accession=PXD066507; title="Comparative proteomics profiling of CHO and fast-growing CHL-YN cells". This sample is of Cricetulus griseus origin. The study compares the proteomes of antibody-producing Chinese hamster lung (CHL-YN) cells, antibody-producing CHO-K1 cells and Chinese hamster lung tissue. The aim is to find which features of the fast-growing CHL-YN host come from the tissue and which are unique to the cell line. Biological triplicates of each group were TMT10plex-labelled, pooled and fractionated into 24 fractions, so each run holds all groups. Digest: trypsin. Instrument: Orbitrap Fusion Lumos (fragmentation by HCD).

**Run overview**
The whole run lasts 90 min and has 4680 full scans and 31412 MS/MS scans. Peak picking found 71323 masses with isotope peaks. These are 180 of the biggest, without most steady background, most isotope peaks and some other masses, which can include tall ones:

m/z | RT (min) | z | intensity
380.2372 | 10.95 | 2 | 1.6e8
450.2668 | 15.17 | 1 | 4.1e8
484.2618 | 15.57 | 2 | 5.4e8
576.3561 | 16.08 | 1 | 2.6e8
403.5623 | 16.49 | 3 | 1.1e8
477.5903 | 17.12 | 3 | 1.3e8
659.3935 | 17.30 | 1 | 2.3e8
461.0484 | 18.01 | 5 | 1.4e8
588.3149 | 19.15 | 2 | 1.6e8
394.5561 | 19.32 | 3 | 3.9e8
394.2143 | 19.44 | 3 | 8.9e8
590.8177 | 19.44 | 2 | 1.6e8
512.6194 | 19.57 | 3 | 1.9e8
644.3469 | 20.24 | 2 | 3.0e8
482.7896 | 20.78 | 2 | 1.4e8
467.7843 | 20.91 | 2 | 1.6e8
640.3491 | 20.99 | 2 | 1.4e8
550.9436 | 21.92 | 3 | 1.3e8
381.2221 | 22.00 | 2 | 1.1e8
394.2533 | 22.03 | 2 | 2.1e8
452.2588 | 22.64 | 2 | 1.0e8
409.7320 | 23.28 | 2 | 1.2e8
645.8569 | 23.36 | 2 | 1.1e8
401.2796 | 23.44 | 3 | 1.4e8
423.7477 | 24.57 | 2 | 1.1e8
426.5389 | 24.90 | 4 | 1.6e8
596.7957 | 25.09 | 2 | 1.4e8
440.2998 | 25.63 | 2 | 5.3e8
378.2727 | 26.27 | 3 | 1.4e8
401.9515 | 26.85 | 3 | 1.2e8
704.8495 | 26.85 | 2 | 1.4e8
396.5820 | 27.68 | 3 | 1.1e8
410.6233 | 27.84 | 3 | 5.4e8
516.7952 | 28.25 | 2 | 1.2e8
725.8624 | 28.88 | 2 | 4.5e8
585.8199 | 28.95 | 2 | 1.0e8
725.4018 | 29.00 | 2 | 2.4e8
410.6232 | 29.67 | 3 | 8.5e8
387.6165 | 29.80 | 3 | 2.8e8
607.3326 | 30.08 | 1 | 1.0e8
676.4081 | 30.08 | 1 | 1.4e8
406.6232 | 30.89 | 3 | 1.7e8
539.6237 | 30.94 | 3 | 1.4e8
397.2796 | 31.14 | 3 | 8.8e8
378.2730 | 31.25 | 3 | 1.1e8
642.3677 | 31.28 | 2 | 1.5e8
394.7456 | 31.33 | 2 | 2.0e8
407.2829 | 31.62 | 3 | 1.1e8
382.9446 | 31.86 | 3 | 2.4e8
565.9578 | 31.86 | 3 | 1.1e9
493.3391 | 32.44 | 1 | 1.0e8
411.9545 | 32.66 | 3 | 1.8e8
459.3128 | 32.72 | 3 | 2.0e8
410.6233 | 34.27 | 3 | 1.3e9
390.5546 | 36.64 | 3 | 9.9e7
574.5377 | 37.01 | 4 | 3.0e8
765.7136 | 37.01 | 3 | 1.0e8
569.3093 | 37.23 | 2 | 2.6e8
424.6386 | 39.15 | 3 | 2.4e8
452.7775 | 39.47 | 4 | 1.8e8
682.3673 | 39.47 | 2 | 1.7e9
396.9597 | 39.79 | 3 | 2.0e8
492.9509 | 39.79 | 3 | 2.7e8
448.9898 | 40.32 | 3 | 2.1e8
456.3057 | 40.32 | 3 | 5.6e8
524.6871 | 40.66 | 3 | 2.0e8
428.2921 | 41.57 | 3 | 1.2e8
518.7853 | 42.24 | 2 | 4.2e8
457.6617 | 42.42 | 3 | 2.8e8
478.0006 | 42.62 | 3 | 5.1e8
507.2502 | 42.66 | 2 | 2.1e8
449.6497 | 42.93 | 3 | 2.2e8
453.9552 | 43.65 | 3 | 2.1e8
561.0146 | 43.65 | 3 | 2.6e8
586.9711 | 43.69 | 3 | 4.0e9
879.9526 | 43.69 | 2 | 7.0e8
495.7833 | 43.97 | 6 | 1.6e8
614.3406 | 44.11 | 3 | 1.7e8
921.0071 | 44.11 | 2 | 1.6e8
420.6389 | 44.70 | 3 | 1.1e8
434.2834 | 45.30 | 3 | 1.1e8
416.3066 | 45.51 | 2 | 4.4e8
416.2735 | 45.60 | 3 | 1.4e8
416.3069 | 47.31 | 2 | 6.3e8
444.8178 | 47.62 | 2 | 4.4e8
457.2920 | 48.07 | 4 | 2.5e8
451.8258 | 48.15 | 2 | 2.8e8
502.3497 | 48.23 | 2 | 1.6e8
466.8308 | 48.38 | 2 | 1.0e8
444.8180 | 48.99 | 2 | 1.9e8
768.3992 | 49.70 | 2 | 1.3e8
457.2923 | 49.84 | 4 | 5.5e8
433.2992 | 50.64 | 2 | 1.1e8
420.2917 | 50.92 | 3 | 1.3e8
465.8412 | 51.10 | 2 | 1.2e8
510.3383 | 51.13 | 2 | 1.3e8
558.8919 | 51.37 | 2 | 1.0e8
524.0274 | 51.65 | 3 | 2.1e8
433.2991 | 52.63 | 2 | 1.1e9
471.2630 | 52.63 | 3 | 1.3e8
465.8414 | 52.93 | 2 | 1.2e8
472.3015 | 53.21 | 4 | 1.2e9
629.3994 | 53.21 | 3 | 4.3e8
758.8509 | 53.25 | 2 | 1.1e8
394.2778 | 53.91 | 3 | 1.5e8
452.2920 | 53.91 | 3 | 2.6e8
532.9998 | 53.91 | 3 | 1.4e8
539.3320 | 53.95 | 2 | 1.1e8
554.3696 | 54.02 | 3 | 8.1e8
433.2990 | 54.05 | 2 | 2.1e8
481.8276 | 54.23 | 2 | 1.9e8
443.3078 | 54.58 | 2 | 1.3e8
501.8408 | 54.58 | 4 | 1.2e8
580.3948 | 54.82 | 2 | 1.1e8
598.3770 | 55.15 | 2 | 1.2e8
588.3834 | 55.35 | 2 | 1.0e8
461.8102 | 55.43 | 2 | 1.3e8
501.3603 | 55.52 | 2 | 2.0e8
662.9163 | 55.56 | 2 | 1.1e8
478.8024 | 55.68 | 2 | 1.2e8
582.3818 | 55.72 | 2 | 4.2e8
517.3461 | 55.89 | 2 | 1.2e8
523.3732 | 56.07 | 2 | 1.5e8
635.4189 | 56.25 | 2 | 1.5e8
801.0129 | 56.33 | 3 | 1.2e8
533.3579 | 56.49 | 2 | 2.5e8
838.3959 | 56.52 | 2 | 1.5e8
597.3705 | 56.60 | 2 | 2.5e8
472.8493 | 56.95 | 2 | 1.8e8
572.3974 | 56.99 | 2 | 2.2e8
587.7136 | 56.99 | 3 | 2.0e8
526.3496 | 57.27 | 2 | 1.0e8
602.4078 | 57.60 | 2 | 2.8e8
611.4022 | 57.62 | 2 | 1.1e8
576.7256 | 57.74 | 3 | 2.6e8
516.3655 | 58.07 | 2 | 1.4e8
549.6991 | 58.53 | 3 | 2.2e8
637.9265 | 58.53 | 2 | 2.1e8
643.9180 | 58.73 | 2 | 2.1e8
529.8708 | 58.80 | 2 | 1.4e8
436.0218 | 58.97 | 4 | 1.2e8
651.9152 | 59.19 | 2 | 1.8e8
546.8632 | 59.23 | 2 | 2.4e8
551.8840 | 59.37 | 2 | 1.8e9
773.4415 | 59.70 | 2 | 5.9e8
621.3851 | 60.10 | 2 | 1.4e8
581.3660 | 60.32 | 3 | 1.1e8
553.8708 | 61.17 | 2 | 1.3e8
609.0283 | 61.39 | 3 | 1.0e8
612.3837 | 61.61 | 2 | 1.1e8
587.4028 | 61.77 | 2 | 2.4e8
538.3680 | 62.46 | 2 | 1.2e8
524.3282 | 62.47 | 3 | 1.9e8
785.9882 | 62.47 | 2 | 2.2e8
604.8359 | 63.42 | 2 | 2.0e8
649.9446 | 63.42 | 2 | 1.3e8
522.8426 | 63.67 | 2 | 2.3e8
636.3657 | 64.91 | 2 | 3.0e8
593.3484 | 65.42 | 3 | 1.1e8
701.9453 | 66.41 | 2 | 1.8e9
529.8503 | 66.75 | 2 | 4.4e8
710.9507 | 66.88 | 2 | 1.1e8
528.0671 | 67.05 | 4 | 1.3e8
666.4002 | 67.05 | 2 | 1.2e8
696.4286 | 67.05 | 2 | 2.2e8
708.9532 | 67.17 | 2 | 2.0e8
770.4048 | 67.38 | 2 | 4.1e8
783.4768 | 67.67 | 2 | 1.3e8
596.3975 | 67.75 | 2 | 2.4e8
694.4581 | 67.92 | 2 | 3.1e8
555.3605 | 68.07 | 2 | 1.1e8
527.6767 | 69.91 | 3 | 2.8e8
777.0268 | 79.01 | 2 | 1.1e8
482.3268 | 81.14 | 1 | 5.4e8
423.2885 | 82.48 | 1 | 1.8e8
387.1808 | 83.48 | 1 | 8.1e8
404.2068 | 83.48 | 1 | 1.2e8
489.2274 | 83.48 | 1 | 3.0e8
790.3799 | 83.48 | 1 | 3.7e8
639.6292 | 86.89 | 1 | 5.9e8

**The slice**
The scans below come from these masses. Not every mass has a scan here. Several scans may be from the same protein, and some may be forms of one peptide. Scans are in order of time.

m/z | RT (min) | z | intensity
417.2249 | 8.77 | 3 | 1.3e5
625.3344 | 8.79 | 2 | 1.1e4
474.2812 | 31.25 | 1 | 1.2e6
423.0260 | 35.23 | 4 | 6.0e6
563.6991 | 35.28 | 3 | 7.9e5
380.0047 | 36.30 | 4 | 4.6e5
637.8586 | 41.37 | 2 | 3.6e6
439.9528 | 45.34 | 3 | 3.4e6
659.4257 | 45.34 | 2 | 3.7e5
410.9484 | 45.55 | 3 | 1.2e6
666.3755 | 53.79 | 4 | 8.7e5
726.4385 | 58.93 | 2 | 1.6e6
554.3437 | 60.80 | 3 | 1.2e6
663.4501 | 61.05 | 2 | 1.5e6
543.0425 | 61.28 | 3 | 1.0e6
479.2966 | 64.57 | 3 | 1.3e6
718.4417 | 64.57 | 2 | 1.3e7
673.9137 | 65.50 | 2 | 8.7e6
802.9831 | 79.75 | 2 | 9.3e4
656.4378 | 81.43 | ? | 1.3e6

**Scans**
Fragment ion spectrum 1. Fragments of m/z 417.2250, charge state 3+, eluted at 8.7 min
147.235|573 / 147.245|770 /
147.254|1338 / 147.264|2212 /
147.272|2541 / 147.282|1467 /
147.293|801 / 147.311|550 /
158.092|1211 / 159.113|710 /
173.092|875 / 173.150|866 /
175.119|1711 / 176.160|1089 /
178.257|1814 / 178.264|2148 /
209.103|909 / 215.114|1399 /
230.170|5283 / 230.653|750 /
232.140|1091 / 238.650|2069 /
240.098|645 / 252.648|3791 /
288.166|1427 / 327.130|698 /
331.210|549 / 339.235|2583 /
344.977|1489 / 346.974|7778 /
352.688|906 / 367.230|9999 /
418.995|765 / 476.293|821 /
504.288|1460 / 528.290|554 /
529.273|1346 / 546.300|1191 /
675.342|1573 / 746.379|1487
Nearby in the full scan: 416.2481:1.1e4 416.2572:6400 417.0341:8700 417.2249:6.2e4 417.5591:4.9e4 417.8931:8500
Possible peptides: {"[TMT6plex]-HHAEQSVGR": "99%"}
Peaks accounted for:
- 367.230: b1
- 230.170: tag ion
- 252.648: b2^2+
- 339.235: a1
- 175.119: y1
- 675.342: y6
- 746.379: y7
- 504.288: b2
- 288.166: b3^2+
- 215.114: y2-17
- 529.273: y5-17
- 158.092: y1-17
- 546.300: y5
- 232.140: y2
- 209.103: int. HA
- 352.688: b4^2+
- 476.293: a2
- 528.290: y5-18
- 331.210: y3

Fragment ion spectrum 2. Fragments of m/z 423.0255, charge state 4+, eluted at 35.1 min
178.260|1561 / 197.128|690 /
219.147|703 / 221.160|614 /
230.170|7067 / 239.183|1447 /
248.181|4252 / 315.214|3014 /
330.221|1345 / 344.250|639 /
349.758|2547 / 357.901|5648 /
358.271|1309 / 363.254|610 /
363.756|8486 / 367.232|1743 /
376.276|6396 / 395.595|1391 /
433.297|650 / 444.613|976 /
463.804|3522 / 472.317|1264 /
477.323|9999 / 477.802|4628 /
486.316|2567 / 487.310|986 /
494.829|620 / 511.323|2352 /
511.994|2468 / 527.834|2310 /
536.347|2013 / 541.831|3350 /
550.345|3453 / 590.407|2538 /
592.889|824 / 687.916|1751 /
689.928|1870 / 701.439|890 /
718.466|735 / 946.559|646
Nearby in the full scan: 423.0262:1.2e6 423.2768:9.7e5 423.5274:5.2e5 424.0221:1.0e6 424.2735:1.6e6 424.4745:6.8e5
Possible peptides: {"[TMT6plex]-RK[TMT6plex]PMQITK[TMT6plex]": "99%"}
Peaks accounted for:
- 477.323: y2
- 363.756: b2-17^2+
- 230.170: tag ion
- 376.276: y1
- 477.802: b4-17^2+
- 550.345: b5^2+
- 541.831: b5-17^2+
- 486.316: b4^2+
- 590.407: y3
- 367.232: b5^3+
- 701.439: y4-17
- 718.466: y4
- 946.559: y6

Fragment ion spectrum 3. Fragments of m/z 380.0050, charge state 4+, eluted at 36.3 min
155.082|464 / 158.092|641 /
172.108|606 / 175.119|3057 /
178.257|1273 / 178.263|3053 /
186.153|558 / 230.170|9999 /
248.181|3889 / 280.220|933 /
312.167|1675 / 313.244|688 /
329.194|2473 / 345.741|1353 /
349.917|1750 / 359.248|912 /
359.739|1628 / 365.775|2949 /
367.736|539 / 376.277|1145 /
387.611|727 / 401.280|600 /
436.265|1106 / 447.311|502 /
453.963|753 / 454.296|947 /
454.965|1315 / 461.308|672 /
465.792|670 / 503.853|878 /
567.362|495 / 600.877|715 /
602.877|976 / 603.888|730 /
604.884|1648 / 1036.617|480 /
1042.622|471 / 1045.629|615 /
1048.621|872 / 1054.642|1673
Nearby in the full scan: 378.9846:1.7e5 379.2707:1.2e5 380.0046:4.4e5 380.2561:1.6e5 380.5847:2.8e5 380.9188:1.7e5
Possible peptides: {"[TMT6plex]-K[TMT6plex]MK[TMT6plex]LPGR": "99%"}
Peaks accounted for:
- 230.170: tag ion
- 175.119: y1
- 329.194: y3
- 312.167: y3-17
- 359.739: b2^2+
- 359.248: b3^3+
- 465.792: y6^2+
- 158.092: y1-17

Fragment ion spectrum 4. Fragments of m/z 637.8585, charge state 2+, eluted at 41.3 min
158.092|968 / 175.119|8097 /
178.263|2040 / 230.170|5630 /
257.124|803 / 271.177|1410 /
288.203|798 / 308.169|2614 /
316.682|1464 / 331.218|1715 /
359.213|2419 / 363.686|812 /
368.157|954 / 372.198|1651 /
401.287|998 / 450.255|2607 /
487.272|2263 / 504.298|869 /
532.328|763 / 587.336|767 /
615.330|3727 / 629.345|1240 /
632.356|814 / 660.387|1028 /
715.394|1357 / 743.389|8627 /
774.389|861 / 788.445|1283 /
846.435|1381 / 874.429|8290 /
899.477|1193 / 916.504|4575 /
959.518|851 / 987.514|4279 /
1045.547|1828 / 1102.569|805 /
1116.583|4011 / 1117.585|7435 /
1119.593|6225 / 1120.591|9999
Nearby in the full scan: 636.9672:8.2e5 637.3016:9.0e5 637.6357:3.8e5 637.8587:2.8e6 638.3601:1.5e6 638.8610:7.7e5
Possible peptides: {"[TMT6plex]-EQQQMLIR": "99%"}
Peaks accounted for:
- 743.389: b4
- 874.429: b5
- 175.119: y1
- 230.170: tag ion
- 916.504: y7
- 987.514: b6
- 615.330: b3
- 359.213: b1
- 487.272: b2
- 331.218: a1
- 271.177: y2-17
- 846.435: a5
- 715.394: a4
- 788.445: y6
- 629.345: parent-17^2+
- 899.477: y7-17
- 660.387: y5
- 401.287: y3
- 158.092: y1-17
- 959.518: a6
- 257.124: int. QQ
- 288.203: y2
- 587.336: a3
- 532.328: y4

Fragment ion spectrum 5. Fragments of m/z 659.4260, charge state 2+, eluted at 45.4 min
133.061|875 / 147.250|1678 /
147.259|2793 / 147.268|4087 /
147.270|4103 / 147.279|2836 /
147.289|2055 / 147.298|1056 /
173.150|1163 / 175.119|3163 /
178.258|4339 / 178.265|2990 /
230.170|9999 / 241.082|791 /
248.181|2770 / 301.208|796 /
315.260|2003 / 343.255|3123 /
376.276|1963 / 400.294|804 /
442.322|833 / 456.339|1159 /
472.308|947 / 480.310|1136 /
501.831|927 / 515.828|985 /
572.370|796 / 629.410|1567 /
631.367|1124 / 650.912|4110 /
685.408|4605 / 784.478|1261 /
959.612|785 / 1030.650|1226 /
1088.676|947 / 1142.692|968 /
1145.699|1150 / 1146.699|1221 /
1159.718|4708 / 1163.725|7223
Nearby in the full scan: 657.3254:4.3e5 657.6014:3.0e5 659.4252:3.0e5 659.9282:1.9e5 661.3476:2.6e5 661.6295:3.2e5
Possible peptides: {"[TMT6plex]-LK[TMT6plex]VC[Carbamidomethyl]ALR": "85%"}
Peaks accounted for:
- 230.170: tag ion
- 650.912: parent-17^2+
- 175.119: y1
- 343.255: b1
- 315.260: a1
- 1030.650: b5
- 480.310: b4^2+
- 515.828: b5^2+
- 572.370: b6^2+
- 959.612: b4

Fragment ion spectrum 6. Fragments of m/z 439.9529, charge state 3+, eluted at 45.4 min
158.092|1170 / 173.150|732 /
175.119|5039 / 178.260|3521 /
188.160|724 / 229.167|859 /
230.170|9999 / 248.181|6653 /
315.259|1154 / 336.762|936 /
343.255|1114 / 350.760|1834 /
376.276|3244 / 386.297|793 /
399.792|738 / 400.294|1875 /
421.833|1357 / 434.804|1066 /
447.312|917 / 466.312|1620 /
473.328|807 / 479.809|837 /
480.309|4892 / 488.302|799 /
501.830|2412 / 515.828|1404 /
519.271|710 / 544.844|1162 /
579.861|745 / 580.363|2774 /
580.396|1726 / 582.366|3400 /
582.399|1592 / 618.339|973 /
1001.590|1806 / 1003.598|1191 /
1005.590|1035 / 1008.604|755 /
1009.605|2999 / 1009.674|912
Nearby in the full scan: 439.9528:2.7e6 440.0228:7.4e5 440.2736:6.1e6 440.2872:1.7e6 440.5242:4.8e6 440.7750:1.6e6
The same neutral mass as scan 5, in a different charge state and at about the same time. Shared peaks include that scan's b1, b4^2+, b5^2+ and y1.
Possible peptides: {"[TMT6plex]-LK[TMT6plex]VC[Carbamidomethyl]ALR": "99%"}
Peaks accounted for:
- 230.170: tag ion
- 175.119: y1
- 480.309: b4^2+
- 400.294: b3^2+
- 350.760: b2^2+
- 515.828: b5^2+
- 158.092: y1-17
- 315.259: a1
- 343.255: b1
- 618.339: y5
- 488.302: y6^2+
- 519.271: y4

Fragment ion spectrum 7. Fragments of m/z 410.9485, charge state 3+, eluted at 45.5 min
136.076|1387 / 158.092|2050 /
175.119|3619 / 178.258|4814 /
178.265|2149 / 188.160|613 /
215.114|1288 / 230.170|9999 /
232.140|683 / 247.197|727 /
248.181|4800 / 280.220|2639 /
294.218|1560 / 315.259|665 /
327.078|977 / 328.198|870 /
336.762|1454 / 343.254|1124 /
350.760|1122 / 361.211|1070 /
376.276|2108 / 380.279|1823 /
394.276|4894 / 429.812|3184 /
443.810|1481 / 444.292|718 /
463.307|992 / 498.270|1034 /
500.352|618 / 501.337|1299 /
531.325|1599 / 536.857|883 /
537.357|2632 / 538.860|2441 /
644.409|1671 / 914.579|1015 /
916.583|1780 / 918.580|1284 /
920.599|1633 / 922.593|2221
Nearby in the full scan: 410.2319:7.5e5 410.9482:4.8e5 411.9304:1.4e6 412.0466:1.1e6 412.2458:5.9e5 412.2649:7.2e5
Possible peptides: {"[TMT6plex]-K[TMT6plex]LSVLGR": "99%"}
Peaks accounted for:
- 230.170: tag ion
- 394.276: b3^2+
- 175.119: y1
- 158.092: y1-17
- 644.409: y6
- 531.325: y5
- 294.218: b1^2+
- 443.810: b4^2+
- 215.114: y2-17
- 350.760: b2^2+
- 328.198: y3-17
- 444.292: y4
- 232.140: y2
- 500.352: b5^2+

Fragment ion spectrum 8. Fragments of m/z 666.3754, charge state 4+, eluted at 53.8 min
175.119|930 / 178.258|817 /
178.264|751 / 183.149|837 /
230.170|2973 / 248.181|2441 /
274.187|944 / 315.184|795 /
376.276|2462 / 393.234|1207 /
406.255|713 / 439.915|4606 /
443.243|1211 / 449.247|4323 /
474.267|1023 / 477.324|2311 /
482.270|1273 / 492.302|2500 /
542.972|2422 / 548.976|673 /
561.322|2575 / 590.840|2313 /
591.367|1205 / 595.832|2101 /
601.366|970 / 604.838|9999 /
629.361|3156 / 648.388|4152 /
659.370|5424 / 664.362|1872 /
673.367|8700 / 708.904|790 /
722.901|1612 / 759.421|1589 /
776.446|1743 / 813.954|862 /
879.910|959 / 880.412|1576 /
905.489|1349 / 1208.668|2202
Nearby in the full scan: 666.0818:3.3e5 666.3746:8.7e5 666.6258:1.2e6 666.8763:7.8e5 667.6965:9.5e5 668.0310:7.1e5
Possible peptides: {"[TMT6plex]-ARGSIFNSGSHVLSLEQGNTK[TMT6plex] picked at isotope +2": "85%"}
Peaks accounted for:
- 648.388: y4
- 230.170: tag ion
- 376.276: y1
- 477.324: y2
- 776.446: y5
- 759.421: y5-17
- 905.489: y6
- 591.367: y3
- 601.366: b4

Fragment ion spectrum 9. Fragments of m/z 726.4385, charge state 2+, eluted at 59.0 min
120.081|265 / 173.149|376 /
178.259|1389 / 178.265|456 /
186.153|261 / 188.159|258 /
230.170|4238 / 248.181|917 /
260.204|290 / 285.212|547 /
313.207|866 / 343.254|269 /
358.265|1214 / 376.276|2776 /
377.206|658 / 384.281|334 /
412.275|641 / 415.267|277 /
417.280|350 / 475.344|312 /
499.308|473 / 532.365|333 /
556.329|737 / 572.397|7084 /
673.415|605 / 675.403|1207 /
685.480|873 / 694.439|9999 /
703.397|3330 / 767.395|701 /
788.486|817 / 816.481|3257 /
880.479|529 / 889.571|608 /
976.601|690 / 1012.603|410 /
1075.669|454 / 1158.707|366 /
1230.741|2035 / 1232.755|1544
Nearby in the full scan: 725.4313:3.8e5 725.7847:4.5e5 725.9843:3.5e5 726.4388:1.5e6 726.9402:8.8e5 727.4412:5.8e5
Possible peptides: {"[TMT6plex]-M[Oxidation]VSGFIPVK[TMT6plex]": "99%"}
Peaks accounted for:
- 694.439: parent-64^2+
- 572.397: y3
- 230.170: tag ion
- 703.397: b5-64
- 816.481: b6-64
- 376.276: y1
- 358.265: y1-18
- 685.480: y4
- 556.329: b4-64
- 767.395: b5
- 976.601: y7
- 377.206: b1
- 412.275: b2-64
- 889.571: y6
- 880.479: b6
- 499.308: b3-64
- 1075.669: y8
- 1012.603: b8-64
- 475.344: y2
- 120.081: immonium F

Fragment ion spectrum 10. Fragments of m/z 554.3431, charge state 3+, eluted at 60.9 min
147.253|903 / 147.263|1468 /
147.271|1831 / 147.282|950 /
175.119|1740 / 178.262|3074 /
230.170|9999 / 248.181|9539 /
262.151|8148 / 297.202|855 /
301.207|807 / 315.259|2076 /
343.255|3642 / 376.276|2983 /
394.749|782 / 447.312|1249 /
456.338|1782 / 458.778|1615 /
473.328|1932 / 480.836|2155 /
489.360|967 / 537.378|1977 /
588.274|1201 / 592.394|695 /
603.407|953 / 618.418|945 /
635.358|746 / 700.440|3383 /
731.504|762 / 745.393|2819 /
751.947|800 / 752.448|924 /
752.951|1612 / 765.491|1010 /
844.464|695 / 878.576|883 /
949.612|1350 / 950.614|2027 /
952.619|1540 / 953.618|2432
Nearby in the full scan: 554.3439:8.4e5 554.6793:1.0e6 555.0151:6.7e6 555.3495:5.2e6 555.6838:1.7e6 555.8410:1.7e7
Possible peptides: {"[TMT6plex]-IIFK[TMT6plex]LPNDSR": "99%"}
Peaks accounted for:
- 230.170: tag ion
- 262.151: y2
- 343.255: b1
- 700.440: b8^2+
- 480.836: b4^2+
- 315.259: a1
- 537.378: b5^2+
- 456.338: b2
- 175.119: y1
- 588.274: y5
- 603.407: b3
- 618.418: int. IFK[TMT6plex]
- 731.504: int. IFK[TMT6plex]L

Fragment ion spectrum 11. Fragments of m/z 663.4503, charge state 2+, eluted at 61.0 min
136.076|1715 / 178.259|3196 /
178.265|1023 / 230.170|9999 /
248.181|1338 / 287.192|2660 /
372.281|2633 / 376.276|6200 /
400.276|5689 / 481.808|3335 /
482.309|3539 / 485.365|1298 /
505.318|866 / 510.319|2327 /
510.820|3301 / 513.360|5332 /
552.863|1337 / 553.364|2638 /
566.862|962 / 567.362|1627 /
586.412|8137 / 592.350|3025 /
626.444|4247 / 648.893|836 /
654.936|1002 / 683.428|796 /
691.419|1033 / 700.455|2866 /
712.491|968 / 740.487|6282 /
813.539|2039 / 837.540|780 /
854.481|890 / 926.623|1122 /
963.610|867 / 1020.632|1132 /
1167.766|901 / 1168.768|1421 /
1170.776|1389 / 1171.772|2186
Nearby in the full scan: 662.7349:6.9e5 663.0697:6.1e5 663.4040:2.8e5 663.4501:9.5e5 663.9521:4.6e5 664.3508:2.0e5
Possible peptides: {"[TMT6plex]-GIILNPIK[TMT6plex]": "99%"}
Peaks accounted for:
- 230.170: tag ion
- 586.412: y3
- 740.487: b5
- 376.276: y1
- 400.276: b2
- 513.360: b3
- 626.444: b4
- 700.455: y4
- 287.192: b1
- 372.281: a2
- 813.539: y5
- 485.365: a3
- 926.623: y6
- 654.936: parent-17^2+
- 712.491: a5
- 683.428: y4-17
- 837.540: b6

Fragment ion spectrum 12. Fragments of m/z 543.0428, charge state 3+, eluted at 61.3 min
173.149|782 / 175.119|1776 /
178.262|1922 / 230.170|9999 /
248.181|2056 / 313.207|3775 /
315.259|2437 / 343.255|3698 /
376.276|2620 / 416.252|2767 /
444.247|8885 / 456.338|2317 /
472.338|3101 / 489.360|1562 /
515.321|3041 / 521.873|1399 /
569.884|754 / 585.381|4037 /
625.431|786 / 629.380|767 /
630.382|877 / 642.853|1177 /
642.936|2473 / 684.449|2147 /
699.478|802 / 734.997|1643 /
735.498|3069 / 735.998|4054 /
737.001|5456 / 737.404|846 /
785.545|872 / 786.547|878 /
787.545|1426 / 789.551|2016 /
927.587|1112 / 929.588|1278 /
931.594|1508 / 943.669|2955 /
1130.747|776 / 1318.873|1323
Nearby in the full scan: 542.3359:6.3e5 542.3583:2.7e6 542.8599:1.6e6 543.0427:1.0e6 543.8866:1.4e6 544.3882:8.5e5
Possible peptides: {"[TMT6plex]-ILEVPK[TMT6plex]LK[TMT6plex]": "99%"}
Peaks accounted for:
- 230.170: tag ion
- 585.381: b3
- 343.255: b1
- 472.338: y4^2+
- 943.669: y4
- 376.276: y1
- 642.936: y7^2+
- 315.259: a1
- 456.338: b2
- 684.449: b4
- 489.360: y2
- 521.873: y5^2+
- 569.884: b6^2+

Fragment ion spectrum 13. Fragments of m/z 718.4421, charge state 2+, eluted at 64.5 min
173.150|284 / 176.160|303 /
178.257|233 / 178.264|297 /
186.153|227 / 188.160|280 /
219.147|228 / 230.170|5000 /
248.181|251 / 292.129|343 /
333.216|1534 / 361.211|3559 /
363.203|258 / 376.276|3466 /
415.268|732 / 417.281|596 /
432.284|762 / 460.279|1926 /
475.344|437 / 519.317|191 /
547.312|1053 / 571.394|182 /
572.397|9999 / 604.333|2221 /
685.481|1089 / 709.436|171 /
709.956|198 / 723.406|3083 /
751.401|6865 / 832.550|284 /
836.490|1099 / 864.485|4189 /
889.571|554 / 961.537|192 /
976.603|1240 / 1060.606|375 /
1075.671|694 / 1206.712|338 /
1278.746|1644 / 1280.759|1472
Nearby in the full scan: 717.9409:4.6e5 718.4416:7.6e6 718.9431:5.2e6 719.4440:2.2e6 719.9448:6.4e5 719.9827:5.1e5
Compared with scan 9, this peptide measures about 15.99 Da lighter. Recurring here: that scan's y1, y2, y3, y4, y6, y7 and y8. Moved by the same mass: that scan's b1 to 361.211, b5 to 751.401, b6 to 864.485.
Possible peptides: {"[TMT6plex]-MVSGFIPVK[TMT6plex]": "99%"}
Peaks accounted for:
- 572.397: y3
- 751.401: b5
- 230.170: tag ion
- 864.485: b6
- 361.211: b1
- 376.276: y1
- 723.406: a5
- 604.333: b4
- 460.279: b2
- 333.216: a1
- 976.603: y7
- 836.490: a6
- 685.481: y4
- 547.312: b3
- 432.284: a2
- 1075.671: y8
- 889.571: y6
- 475.344: y2
- 1060.606: b8
- 292.129: int. SGF
- 832.550: y5
- 961.537: b7
- 519.317: a3
- 709.436: parent-18^2+

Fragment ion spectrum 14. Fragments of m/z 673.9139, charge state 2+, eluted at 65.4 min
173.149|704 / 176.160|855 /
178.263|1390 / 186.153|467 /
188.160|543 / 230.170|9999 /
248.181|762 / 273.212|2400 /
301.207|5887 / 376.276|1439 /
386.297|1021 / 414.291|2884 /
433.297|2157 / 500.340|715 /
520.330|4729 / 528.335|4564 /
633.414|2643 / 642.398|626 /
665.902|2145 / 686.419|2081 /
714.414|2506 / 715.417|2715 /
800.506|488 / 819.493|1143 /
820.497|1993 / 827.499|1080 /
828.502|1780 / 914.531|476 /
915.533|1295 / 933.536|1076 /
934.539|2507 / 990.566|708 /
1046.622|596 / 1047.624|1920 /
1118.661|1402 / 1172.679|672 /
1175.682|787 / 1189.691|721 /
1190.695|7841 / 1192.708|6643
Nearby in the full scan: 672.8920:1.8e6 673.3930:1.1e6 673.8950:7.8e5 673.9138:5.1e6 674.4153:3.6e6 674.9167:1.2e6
Possible peptides: {"[TMT6plex]-ALNWLSGK[TMT6plex]": "99%"}
Peaks accounted for:
- 230.170: tag ion
- 301.207: b1
- 520.330: y3
- 528.335: b3
- 414.291: b2
- 633.414: y4
- 714.414: b4
- 273.212: a1
- 433.297: y2
- 686.419: a4
- 376.276: y1
- 915.533: y6-18
- 819.493: y5
- 827.499: b5
- 933.536: y6
- 386.297: a2
- 500.340: a3
- 1046.622: y7
- 914.531: b6

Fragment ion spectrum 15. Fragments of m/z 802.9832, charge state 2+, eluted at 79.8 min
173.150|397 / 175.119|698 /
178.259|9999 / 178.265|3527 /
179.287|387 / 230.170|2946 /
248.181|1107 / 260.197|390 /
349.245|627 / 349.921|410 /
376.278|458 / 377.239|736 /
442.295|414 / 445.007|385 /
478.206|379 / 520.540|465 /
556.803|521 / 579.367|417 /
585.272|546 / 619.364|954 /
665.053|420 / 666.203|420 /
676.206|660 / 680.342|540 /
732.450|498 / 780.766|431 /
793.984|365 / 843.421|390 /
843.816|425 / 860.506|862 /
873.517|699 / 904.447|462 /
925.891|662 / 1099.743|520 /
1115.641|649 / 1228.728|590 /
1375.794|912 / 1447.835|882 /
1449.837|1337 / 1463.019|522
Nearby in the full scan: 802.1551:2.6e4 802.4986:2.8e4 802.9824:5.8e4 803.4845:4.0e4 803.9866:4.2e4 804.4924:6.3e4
Possible peptides: {"[TMT6plex]-FLELAGLSSLVAR": "99%"}
Peaks accounted for:
- 230.170: tag ion
- 619.364: b3
- 860.506: b6
- 377.239: b1
- 873.517: y9
- 175.119: y1
- 1115.641: y11
- 349.245: a1
- 1228.728: y12
- 732.450: b4
- 793.984: parent-18^2+

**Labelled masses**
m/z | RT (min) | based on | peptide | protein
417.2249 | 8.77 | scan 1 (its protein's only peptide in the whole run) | [TMT6plex]-HHAEQSVGR | Fibronectin (G3I1V3) (rests on one peptide)
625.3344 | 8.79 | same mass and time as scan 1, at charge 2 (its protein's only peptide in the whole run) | [TMT6plex]-HHAEQSVGR | Fibronectin (G3I1V3) (rests on one peptide)
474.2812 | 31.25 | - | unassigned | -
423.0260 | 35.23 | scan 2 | [TMT6plex]-RK[TMT6plex]PMQITK[TMT6plex] | PZP, alpha-2-macroglobulin like (A0A8C2MXY6)
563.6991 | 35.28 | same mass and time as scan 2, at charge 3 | [TMT6plex]-RK[TMT6plex]PMQITK[TMT6plex] | PZP, alpha-2-macroglobulin like (A0A8C2MXY6)
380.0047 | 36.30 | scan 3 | [TMT6plex]-K[TMT6plex]MK[TMT6plex]LPGR | Rpl18
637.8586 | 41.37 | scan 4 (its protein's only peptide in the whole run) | [TMT6plex]-EQQQMLIR | Golgi resident protein GCP60 (A0A8C2LIF3) (rests on one peptide)
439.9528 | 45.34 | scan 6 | [TMT6plex]-LK[TMT6plex]VC[Carbamidomethyl]ALR | Rpl18
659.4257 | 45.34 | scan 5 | [TMT6plex]-LK[TMT6plex]VC[Carbamidomethyl]ALR | Rpl18
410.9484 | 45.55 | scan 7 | [TMT6plex]-K[TMT6plex]LSVLGR | Biorientation of chromosomes in cell division protein 1 (A0A061IIC1)
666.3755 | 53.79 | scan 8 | [TMT6plex]-ARGSIFNSGSHVLSLEQGNTK[TMT6plex] picked at isotope +2 | PZP, alpha-2-macroglobulin like (A0A8C2MXY6)
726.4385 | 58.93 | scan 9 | [TMT6plex]-M[Oxidation]VSGFIPVK[TMT6plex] | PZP, alpha-2-macroglobulin like (A0A8C2MXY6)
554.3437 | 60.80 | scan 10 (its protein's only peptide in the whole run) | [TMT6plex]-IIFK[TMT6plex]LPNDSR | Faf2 (rests on one peptide)
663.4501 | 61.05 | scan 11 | [TMT6plex]-GIILNPIK[TMT6plex] | Biorientation of chromosomes in cell division protein 1 (A0A061IIC1)
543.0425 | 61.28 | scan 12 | [TMT6plex]-ILEVPK[TMT6plex]LK[TMT6plex] | Rpl18
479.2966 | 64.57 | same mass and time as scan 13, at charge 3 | [TMT6plex]-MVSGFIPVK[TMT6plex] | PZP, alpha-2-macroglobulin like (A0A8C2MXY6)
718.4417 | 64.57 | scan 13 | [TMT6plex]-MVSGFIPVK[TMT6plex] | PZP, alpha-2-macroglobulin like (A0A8C2MXY6)
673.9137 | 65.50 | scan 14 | [TMT6plex]-ALNWLSGK[TMT6plex] | PZP, alpha-2-macroglobulin like (A0A8C2MXY6)
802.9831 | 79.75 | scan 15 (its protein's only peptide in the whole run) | [TMT6plex]-FLELAGLSSLVAR | Abcd4 (rests on one peptide)
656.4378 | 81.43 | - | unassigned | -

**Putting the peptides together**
- Scans 2, 8, 9, 13 and 14: 4 peptides of PZP, alpha-2-macroglobulin like (LOC100761806, A0A8C2MXY6). These scans cover residues 114-121, 496-516, 1063-1070 and 1385-1393 of its 1476 residues.
- Scans 3, 5, 6 and 12: 3 peptides of 60S ribosomal protein L18 isoform X2 (Rpl18, A0A9J7JUB5). These scans cover residues 69-75 and 92-104 of its 188 residues.
- Scans 7 and 11: 2 peptides of Biorientation of chromosomes in cell division protein 1 (H671_1g2864, A0A061IIC1). These scans cover residues 809-815 and 1523-1530 of its 3067 residues.